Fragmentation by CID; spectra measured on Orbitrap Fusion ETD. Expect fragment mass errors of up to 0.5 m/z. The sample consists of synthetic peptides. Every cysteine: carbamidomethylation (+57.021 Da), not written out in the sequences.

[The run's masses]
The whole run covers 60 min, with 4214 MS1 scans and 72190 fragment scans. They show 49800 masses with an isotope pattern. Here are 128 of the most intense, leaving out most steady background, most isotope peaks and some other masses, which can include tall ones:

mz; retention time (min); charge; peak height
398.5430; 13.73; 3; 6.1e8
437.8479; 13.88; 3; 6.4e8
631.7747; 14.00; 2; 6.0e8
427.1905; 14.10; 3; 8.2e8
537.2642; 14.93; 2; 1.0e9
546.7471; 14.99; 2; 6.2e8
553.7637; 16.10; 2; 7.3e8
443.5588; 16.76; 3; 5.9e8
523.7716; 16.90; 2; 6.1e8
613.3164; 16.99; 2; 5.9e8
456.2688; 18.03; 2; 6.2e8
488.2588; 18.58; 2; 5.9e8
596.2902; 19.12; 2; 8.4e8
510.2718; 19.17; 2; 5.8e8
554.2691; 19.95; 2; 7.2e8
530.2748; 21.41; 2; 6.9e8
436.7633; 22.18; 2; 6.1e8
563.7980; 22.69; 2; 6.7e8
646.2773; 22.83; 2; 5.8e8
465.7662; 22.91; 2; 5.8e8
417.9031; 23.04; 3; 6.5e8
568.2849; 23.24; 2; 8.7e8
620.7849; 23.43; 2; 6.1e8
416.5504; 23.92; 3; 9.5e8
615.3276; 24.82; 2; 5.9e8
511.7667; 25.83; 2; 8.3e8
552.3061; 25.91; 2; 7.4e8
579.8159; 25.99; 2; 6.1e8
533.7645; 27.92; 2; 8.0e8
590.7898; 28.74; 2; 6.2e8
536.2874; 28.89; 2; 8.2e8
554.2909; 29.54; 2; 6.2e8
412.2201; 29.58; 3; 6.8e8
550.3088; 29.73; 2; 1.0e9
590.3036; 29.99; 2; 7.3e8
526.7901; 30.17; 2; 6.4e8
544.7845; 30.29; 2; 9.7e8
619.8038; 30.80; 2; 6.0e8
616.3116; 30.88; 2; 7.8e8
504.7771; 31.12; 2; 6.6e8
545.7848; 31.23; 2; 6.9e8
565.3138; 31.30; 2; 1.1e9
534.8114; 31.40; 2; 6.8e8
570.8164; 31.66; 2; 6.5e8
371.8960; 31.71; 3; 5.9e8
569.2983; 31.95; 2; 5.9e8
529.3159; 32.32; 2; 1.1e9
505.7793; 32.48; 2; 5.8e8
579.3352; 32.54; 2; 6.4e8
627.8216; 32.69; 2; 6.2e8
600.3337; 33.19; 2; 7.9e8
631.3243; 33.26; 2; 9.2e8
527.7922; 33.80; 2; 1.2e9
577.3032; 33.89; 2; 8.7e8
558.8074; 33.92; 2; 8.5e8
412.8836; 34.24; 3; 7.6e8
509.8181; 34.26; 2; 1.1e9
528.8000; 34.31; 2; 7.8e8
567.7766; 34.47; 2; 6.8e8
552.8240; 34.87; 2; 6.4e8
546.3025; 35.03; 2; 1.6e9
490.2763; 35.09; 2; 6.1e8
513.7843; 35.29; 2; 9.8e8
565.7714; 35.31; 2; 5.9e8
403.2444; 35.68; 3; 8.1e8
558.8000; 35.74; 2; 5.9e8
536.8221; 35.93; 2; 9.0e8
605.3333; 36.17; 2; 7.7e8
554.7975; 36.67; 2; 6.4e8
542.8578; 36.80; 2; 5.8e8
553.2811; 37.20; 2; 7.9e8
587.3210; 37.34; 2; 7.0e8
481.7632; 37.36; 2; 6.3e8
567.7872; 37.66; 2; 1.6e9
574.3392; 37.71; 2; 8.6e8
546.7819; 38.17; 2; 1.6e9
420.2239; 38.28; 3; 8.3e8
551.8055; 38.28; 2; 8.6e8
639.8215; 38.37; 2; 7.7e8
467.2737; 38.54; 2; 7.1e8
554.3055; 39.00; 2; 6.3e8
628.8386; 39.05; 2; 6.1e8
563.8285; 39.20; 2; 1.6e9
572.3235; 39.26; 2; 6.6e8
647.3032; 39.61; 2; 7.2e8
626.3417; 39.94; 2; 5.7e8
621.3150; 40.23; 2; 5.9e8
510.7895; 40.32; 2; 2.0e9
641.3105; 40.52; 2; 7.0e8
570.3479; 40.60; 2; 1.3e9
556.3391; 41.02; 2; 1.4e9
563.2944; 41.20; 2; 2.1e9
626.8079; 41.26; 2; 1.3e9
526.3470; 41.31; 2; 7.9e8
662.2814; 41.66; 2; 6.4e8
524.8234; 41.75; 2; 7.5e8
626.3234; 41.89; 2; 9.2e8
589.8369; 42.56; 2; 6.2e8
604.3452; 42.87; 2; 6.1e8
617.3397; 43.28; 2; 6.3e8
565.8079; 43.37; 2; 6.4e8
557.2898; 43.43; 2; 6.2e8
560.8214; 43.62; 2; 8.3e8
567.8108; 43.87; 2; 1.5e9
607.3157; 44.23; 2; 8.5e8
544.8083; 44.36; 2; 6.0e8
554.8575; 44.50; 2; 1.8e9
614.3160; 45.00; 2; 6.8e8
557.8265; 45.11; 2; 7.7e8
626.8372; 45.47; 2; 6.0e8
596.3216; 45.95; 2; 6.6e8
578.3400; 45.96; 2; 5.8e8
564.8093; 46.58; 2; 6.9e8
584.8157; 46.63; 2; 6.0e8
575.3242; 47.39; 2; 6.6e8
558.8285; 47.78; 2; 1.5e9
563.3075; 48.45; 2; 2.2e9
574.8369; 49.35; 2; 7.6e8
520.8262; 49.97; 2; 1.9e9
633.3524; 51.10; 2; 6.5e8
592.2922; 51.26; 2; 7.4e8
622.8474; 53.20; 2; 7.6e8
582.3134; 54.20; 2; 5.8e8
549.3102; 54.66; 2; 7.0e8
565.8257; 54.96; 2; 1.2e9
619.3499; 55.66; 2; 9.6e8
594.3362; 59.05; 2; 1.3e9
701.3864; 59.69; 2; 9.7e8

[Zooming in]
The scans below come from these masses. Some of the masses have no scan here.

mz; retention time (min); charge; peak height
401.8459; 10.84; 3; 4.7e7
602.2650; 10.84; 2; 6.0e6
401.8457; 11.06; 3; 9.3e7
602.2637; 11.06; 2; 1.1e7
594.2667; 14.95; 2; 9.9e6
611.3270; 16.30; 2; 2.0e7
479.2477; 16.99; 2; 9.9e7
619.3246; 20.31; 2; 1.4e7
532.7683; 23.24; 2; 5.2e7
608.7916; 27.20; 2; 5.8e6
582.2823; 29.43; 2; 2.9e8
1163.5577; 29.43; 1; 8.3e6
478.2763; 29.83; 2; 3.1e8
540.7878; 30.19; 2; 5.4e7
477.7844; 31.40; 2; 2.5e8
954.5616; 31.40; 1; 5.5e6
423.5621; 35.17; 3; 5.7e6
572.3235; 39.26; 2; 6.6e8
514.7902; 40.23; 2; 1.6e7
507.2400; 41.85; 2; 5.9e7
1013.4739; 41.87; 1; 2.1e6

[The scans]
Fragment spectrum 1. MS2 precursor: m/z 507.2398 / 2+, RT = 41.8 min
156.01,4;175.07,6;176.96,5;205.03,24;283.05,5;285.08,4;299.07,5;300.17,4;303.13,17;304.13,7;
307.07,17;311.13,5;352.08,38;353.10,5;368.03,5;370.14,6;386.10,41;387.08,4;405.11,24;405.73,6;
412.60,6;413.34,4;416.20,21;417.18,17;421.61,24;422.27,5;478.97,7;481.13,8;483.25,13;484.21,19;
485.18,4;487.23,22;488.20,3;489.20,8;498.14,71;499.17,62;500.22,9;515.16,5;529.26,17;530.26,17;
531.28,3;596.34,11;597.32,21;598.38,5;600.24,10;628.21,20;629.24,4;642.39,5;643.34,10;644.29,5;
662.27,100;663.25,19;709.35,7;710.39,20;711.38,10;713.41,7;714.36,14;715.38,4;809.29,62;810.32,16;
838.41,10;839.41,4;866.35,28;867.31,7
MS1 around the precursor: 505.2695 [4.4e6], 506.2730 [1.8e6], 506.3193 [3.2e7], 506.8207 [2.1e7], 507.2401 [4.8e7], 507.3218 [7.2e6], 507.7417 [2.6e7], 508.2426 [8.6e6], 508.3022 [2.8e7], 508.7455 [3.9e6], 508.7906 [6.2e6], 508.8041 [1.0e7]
Interpreted peaks:
156.01 → y1 +H
285.08 → y2 +E
386.10 → y3 +T
499.17 → y4 +L
662.27 → y5 +Y
809.29 → y6 +F
405.11 → y6^2
866.35 → y7 +G
205.03 → b2 +FG
352.08 → b3 +F
515.16 → b4 +Y
628.21 → b5 +L
368.03 → y3-H2O
481.13 → y4-H2O
176.96 → a2
600.24 → a5
498.14 → precursor-H2O^2
353.10 → b3 isotope
387.08 → y3 isotope
500.22 → y4 isotope
629.24 → b5 isotope
663.25 → y5 isotope
810.32 → y6 isotope
867.31 → y7 isotope
What it could be:
- FGFYLTEH	0.99

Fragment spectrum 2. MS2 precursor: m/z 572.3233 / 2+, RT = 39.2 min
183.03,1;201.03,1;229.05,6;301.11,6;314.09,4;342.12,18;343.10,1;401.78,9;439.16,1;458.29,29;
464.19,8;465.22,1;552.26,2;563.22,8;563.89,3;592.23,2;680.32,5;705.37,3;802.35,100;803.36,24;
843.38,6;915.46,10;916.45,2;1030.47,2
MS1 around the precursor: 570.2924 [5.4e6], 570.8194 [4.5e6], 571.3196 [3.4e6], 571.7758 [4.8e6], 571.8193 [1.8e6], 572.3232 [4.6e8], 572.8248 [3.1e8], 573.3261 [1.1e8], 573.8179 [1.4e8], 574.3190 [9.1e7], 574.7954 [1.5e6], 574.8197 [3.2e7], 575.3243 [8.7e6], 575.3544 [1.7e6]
Interpreted peaks:
301.11 → y3 +PGK
464.19 → y4 +Y
592.23 → y5 +Q
705.37 → y6 +L
802.35 → y7 +P
401.78 → y7^2
915.46 → y8 +I
458.29 → y8^2
1030.47 → y9 +D
229.05 → b2 +ID
342.12 → b3 +I
439.16 → b4 +P
552.26 → b5 +L
680.32 → b6 +Q
843.38 → b7 +Y
201.03 → a2
314.09 → a3
563.22 → precursor-H2O^2
465.22 → y4 isotope
803.36 → y7 isotope
916.45 → y8 isotope
What it could be:
- IDIPLQYPGK	0.99

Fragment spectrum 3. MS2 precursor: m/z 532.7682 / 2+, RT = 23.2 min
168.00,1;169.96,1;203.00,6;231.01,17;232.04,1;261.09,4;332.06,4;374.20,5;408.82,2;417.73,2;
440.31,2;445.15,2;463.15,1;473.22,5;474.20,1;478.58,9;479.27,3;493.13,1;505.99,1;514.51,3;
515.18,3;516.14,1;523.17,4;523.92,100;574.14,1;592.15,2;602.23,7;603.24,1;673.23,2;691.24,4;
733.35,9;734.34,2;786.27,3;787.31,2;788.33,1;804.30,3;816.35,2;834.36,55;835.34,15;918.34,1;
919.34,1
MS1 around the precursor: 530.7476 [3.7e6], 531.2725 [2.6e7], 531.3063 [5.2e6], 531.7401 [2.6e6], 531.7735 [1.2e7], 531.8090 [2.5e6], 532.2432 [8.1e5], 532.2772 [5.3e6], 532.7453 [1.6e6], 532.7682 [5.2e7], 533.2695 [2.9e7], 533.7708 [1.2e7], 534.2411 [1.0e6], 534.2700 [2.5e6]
Interpreted peaks:
261.09 → y2 +NK
374.20 → y3 +I
473.22 → y4 +V
602.23 → y5 +E
733.35 → y6 +M
834.36 → y7 +T
417.73 → y7^2
231.01 → b2 +TE
332.06 → b3 +T
463.15 → b4 +M
592.15 → b5 +E
691.24 → b6 +V
804.30 → b7 +I
918.34 → b8 +N
673.23 → b6-H2O
786.27 → b7-H2O
203.00 → a2
523.92 → precursor-H2O^2
474.20 → y4 isotope
603.24 → y5 isotope
734.34 → y6 isotope
787.31 → b7-H2O isotope
835.34 → y7 isotope
What it could be:
- TETMEVINK	0.99

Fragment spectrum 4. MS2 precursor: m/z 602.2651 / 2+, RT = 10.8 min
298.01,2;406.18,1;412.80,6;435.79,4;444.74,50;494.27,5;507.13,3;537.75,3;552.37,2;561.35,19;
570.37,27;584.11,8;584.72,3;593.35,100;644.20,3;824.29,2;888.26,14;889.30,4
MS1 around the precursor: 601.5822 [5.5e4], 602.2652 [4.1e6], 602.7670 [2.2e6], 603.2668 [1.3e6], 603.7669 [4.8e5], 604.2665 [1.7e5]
Interpreted peaks:
406.18 → y3 +CAR
507.13 → y4 +T
644.20 → y5 +H
888.26 → y7 +PM[+15.9949]
444.74 → y7^2
494.27 → y8^2 +V
537.75 → y9^2 +S
435.79 → y7-H2O^2
298.01 → b3-H2O
593.35 → precursor-H2O^2
889.30 → y7 isotope
What it could be:
- ESVPM[+15.9949]HTCAR	0.99

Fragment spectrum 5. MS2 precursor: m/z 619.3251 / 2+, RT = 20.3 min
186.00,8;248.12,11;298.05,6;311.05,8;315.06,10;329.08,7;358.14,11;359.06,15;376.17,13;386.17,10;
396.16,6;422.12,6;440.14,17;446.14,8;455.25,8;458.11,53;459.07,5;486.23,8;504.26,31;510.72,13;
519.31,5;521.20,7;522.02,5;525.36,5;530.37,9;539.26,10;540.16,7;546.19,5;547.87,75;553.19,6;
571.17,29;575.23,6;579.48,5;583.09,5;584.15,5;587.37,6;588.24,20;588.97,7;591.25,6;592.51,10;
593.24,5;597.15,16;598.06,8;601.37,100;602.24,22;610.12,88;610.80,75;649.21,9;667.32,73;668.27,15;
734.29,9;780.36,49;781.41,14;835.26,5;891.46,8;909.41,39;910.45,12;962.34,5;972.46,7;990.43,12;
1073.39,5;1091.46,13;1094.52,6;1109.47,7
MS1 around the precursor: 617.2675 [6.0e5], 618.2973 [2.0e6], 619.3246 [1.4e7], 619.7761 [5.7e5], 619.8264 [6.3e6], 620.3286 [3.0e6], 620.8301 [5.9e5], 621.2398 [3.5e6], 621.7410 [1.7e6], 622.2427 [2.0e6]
Interpreted peaks:
248.12 → y2 +TK
376.17 → y3 +Q
504.26 → y4 +K
667.32 → y5 +Y
780.36 → y6 +I
909.41 → y7 +E
455.25 → y7^2
519.31 → y8^2 +Q
1094.52 → y9 +G
547.87 → y9^2
329.08 → b3 +[+42.0106]-TGQ
458.11 → b4 +E
571.17 → b5 +I
734.29 → b6 +Y
990.43 → b8 +KQ
1091.46 → b9 +T
358.14 → y3-H2O
359.06 → y3-NH3
486.23 → y4-H2O
649.21 → y5-H2O
891.46 → y7-H2O
311.05 → b3-H2O
440.14 → b4-H2O
553.19 → b5-H2O
972.46 → b8-H2O
1073.39 → b9-H2O
962.34 → a8
610.12 → precursor-H2O^2
459.07 → b4 isotope
668.27 → y5 isotope
781.41 → y6 isotope
910.45 → y7 isotope
What it could be:
- [+42.0106]-TGQEIYKQTK	0.85
- something else	0.15

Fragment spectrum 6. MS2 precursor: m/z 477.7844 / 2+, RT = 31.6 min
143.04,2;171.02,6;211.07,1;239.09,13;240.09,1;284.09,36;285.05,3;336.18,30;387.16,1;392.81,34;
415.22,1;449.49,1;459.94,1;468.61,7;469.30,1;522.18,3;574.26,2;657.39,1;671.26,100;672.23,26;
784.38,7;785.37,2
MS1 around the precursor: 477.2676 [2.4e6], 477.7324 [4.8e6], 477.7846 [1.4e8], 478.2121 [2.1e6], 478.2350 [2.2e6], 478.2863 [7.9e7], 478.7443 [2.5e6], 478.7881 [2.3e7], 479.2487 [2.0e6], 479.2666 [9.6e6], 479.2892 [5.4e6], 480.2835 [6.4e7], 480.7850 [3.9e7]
Interpreted peaks:
239.09 → y5^2
671.26 → y7 +PP
336.18 → y7^2
784.38 → y8 +L
392.81 → y8^2
171.02 → b2 +GL
284.09 → b3 +L
143.04 → a2
468.61 → precursor-H2O^2
672.23 → y7 isotope
785.37 → y8 isotope
What it could be:
- GLLPPVSSGK	0.99

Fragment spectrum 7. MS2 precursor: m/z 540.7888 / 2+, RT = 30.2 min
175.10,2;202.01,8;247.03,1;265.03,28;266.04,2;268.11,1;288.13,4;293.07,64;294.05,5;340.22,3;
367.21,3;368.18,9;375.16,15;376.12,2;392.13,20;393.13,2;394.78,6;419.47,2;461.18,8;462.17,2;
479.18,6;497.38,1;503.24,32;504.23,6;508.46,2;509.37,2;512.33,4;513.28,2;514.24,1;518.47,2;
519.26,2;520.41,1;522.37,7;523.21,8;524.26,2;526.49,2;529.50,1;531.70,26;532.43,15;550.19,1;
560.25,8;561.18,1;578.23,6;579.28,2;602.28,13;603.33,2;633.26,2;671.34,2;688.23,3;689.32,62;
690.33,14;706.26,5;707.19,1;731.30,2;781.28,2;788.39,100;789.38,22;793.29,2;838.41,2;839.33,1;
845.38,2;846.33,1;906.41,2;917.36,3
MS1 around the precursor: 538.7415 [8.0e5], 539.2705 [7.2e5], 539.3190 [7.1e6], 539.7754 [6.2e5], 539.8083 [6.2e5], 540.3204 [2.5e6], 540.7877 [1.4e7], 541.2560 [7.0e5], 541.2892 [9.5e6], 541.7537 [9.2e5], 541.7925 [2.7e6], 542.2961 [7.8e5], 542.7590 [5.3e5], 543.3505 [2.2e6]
Interpreted peaks:
175.10 → y1 +R
288.13 → y2 +L
375.16 → y3 +S
503.24 → y4 +Q
602.28 → y5 +V
689.32 → y6 +S
788.39 → y7 +V
394.78 → y7^2
917.36 → y8 +E
293.07 → b2 +YE
392.13 → b3 +V
479.18 → b4 +S
578.23 → b5 +V
706.26 → b6 +Q
906.41 → b8 +SL
671.34 → y6-H2O
461.18 → b4-H2O
560.25 → b5-H2O
688.23 → b6-H2O
265.03 → a2
531.70 → precursor-H2O^2
376.12 → y3 isotope
393.13 → b3 isotope
462.17 → b4-H2O isotope
504.23 → y4 isotope
561.18 → b5-H2O isotope
579.28 → b5 isotope
603.33 → y5 isotope
690.33 → y6 isotope
707.19 → b6 isotope
789.38 → y7 isotope
What it could be:
- YEVSVQSLR	0.99

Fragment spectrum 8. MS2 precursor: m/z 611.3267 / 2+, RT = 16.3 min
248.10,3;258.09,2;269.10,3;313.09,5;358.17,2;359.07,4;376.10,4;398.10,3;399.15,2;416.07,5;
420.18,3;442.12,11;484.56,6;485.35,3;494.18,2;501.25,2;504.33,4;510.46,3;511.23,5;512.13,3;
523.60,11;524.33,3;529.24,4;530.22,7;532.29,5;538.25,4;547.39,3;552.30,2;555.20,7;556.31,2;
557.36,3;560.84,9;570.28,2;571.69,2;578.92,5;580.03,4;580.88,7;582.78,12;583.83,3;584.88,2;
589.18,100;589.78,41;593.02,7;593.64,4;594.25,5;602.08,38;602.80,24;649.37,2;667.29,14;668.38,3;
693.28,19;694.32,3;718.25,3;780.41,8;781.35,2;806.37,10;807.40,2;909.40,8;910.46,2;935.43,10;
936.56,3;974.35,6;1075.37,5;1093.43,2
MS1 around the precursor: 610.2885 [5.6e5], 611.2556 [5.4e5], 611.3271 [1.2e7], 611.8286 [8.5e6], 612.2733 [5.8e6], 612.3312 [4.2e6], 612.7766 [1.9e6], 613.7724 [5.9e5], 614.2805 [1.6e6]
Interpreted peaks: none
What it could be: unknown

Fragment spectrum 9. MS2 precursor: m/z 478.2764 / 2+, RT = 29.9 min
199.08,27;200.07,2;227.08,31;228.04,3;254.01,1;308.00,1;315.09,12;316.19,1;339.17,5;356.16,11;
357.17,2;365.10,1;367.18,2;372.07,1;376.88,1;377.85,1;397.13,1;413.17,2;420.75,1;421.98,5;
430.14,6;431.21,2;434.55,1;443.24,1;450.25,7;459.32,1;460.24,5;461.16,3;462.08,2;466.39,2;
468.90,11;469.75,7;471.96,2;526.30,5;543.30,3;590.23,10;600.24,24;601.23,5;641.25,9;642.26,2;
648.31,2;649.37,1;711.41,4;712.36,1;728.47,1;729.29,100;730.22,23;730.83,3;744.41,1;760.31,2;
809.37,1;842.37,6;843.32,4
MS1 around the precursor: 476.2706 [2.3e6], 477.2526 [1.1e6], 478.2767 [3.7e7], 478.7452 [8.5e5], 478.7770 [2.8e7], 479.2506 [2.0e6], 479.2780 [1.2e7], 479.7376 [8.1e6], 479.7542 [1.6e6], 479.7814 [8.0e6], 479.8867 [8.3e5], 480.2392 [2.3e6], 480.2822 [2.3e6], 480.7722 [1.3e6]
Interpreted peaks:
315.09 → y3 +PAK
430.14 → y4 +D
543.30 → y5 +I
600.24 → y6 +G
729.29 → y7 +E
842.37 → y8 +L
227.08 → b2 +IL
356.16 → b3 +E
641.25 → b6 +GID
809.37 → b8 +PA
711.41 → y7-H2O
199.08 → a2
468.90 → precursor-H2O^2
357.17 → b3 isotope
431.21 → y4 isotope
601.23 → y6 isotope
642.26 → b6 isotope
730.22 → y7 isotope
843.32 → y8 isotope
What it could be:
- ILEGIDPAK	0.99

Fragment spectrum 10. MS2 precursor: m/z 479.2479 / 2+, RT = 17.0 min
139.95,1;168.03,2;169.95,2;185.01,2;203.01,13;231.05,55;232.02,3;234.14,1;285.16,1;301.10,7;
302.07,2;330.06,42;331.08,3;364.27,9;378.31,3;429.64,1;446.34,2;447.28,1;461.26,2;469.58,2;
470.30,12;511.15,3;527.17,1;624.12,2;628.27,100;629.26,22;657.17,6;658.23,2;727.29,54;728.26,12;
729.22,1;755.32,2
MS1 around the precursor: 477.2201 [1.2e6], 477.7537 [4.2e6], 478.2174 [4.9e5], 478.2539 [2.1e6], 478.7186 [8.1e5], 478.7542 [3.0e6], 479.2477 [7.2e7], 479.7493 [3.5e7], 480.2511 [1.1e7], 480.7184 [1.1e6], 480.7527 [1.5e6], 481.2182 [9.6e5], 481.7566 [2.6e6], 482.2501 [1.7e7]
Interpreted peaks:
301.10 → y3 +PGK
628.27 → y6 +PTE
727.29 → y7 +V
364.27 → y7^2
231.05 → b2 +TE
330.06 → b3 +V
657.17 → b6 +PTE
511.15 → b5-NH3
203.01 → a2
470.30 → precursor-H2O^2
629.26 → y6 isotope
658.23 → b6 isotope
728.26 → y7 isotope
What it could be:
- TEVPTEPGK	0.60
- something else	0.40

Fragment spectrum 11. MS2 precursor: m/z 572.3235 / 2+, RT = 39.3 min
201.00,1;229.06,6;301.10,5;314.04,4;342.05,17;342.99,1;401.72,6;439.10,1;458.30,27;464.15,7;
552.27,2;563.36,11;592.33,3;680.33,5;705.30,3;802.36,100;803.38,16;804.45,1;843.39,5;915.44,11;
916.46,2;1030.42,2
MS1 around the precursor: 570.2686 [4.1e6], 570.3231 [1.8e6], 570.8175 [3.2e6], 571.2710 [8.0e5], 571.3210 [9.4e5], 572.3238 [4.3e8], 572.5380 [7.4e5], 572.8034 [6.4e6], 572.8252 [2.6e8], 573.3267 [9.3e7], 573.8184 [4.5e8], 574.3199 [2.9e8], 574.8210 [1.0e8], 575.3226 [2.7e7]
Same precursor as scan 2 and at about the same time. Recurring here: that scan's y3, y4, y5, y6, y7, y7^2, y8 and y8^2.
Interpreted peaks:
301.10 → y3 +PGK
464.15 → y4 +Y
592.33 → y5 +Q
705.30 → y6 +L
802.36 → y7 +P
401.72 → y7^2
915.44 → y8 +I
458.30 → y8^2
229.06 → b2 +ID
342.05 → b3 +I
439.10 → b4 +P
552.27 → b5 +L
680.33 → b6 +Q
843.39 → b7 +Y
201.00 → a2
314.04 → a3
563.36 → precursor-H2O^2
803.38 → y7 isotope
916.46 → y8 isotope
What it could be:
- IDIPLQYPGK	0.99

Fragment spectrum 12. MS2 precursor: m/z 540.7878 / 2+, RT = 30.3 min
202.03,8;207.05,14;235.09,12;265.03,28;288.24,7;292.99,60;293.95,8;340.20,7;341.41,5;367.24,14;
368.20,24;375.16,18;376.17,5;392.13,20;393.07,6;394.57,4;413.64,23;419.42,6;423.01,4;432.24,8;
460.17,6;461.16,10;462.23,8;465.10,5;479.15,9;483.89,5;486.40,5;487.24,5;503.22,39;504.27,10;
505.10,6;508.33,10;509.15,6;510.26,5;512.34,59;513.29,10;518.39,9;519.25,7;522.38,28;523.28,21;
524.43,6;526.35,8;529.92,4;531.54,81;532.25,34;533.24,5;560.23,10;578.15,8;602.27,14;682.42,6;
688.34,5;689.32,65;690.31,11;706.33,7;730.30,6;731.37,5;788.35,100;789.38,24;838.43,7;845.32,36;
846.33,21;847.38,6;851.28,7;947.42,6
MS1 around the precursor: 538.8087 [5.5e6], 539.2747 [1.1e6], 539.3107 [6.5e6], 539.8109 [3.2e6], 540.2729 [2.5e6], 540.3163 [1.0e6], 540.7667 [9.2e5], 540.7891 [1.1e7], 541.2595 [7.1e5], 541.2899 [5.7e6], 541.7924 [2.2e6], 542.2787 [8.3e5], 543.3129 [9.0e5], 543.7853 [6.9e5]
Same precursor as scan 7 and at about the same time. Shared peaks include that scan's b5, b6, y2, y3, y4, y5, y6 and y7.
Interpreted peaks:
288.24 → y2 +LR
375.16 → y3 +S
503.22 → y4 +Q
602.27 → y5 +V
689.32 → y6 +S
788.35 → y7 +V
292.99 → b2 +YE
392.13 → b3 +V
479.15 → b4 +S
578.15 → b5 +V
706.33 → b6 +Q
461.16 → b4-H2O
560.23 → b5-H2O
688.34 → b6-H2O
265.03 → a2
531.54 → precursor-H2O^2
376.17 → y3 isotope
393.07 → b3 isotope
504.27 → y4 isotope
690.31 → y6 isotope
789.38 → y7 isotope
What it could be:
- YEVSVQSLR	0.99

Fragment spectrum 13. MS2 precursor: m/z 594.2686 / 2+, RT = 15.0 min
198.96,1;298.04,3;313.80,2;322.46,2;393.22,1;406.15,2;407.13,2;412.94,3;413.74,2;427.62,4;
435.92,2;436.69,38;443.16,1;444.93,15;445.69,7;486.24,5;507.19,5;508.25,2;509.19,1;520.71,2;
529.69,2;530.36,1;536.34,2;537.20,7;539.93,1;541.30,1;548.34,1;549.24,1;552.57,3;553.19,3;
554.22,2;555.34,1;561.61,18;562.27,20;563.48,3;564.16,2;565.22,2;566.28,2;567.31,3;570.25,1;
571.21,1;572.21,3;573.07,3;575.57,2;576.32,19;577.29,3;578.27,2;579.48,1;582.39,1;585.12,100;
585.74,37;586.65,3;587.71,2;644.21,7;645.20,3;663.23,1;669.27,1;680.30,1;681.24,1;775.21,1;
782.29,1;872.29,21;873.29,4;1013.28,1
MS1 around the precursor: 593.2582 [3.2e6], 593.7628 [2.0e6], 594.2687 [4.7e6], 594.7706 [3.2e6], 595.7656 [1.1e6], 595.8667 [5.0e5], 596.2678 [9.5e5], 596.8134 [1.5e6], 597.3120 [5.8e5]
Relative to scan 4, the neutral mass is about 15.99 Da lighter. Recurring here: scan 4's y3, y4 and y5. Shifted by that mass, divided by the ion's charge: scan 4's y7 to 872.29, y7^2 to 436.69, y8^2 to 486.24.
Interpreted peaks:
406.15 → y3 +CAR
507.19 → y4 +T
644.21 → y5 +H
872.29 → y7 +PM
436.69 → y7^2
486.24 → y8^2 +V
412.94 → b4
298.04 → b3-H2O
585.12 → precursor-H2O^2
508.25 → y4 isotope
645.20 → y5 isotope
873.29 → y7 isotope
What it could be:
- ESVPMHTCAR	0.99

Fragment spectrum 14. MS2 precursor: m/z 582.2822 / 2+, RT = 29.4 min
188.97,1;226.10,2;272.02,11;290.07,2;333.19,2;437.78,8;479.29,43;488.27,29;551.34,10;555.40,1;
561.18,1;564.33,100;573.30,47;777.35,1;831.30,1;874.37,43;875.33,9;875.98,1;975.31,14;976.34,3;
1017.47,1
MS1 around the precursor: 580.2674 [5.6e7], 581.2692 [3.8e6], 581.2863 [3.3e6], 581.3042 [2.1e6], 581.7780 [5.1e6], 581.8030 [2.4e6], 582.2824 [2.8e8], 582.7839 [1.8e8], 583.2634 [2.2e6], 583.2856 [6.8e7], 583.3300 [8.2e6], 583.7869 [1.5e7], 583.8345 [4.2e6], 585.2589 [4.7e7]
Interpreted peaks:
333.19 → y2 +WK
561.18 → y4 +DI
874.37 → y7 +PSE
437.78 → y7^2
975.31 → y8 +T
488.27 → y8^2
290.07 → b3 +STT
831.30 → b8
1017.47 → b9 +W
479.29 → y8-H2O^2
272.02 → b3-H2O
573.30 → precursor-H2O^2
875.33 → y7 isotope
976.34 → y8 isotope
What it could be:
- STTPSEDIWK	0.99

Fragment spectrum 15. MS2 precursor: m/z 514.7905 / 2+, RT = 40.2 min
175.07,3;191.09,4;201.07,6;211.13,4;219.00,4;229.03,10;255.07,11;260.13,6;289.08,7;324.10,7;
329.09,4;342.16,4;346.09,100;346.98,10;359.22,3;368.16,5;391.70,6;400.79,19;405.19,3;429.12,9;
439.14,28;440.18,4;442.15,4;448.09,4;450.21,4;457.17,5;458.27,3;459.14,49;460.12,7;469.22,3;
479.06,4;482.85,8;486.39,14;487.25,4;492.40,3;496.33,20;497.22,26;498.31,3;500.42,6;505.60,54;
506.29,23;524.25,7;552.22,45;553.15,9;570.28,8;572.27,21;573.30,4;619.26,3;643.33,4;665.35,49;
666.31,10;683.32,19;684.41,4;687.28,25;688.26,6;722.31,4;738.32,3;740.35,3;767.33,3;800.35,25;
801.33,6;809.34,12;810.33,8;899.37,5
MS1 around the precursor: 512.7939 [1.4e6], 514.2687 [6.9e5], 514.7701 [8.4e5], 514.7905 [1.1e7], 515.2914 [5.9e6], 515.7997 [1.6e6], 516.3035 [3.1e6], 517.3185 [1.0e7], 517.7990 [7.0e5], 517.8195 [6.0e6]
Interpreted peaks:
175.07 → y1 +R
289.08 → y2 +N
346.09 → y3 +G
459.14 → y4 +L
572.27 → y5 +L
687.28 → y6 +D
800.35 → y7 +L
400.79 → y7^2
899.37 → y8 +V
450.21 → y8^2
229.03 → b2 +EV
342.16 → b3 +L
457.17 → b4 +D
570.28 → b5 +L
683.32 → b6 +L
740.35 → b7 +G
329.09 → y3-NH3
442.15 → y4-NH3
211.13 → b2-H2O
324.10 → b3-H2O
439.14 → b4-H2O
552.22 → b5-H2O
665.35 → b6-H2O
722.31 → b7-H2O
201.07 → a2
429.12 → a4
505.60 → precursor-H2O^2
440.18 → b4-H2O isotope
460.12 → y4 isotope
553.15 → b5-H2O isotope
573.30 → y5 isotope
666.31 → b6-H2O isotope
684.41 → b6 isotope
688.26 → y6 isotope
801.33 → y7 isotope
What it could be:
- EVLDLLGNR	0.99

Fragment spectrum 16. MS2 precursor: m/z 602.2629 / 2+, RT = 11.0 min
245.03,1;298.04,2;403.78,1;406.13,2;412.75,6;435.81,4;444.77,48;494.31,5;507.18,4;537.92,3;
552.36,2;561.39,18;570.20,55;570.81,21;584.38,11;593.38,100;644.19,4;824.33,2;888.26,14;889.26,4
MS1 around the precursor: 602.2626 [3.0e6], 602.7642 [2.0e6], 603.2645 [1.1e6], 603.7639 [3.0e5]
The same precursor as scan 4 and at about the same time. Shared peaks include that scan's y3, y4, y5, y7, y7^2, y8^2 and y9^2.
Interpreted peaks:
406.13 → y3 +CAR
507.18 → y4 +T
644.19 → y5 +H
888.26 → y7 +PM[+15.9949]
444.77 → y7^2
494.31 → y8^2 +V
537.92 → y9^2 +S
435.81 → y7-H2O^2
298.04 → b3-H2O
593.38 → precursor-H2O^2
889.26 → y7 isotope
What it could be:
- ESVPM[+15.9949]HTCAR	0.99

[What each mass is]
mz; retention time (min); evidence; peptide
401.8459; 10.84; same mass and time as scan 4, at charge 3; ESVPM[+15.9949]HTCAR
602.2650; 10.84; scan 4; ESVPM[+15.9949]HTCAR
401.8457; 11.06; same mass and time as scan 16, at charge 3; ESVPM[+15.9949]HTCAR
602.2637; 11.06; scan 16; ESVPM[+15.9949]HTCAR
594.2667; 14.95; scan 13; ESVPMHTCAR
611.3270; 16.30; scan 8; not assigned
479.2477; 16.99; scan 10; TEVPTEPGK (uncertain)
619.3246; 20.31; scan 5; [+42.0106]-TGQEIYKQTK
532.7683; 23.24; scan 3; TETMEVINK
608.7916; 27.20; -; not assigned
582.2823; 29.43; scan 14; STTPSEDIWK
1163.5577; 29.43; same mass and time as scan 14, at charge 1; STTPSEDIWK
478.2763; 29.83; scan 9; ILEGIDPAK
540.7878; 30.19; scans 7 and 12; YEVSVQSLR
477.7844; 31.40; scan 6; GLLPPVSSGK
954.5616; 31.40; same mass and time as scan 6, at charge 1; GLLPPVSSGK
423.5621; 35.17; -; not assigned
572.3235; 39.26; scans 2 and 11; IDIPLQYPGK
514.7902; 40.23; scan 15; EVLDLLGNR
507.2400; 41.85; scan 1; FGFYLTEH
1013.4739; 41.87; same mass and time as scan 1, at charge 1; FGFYLTEH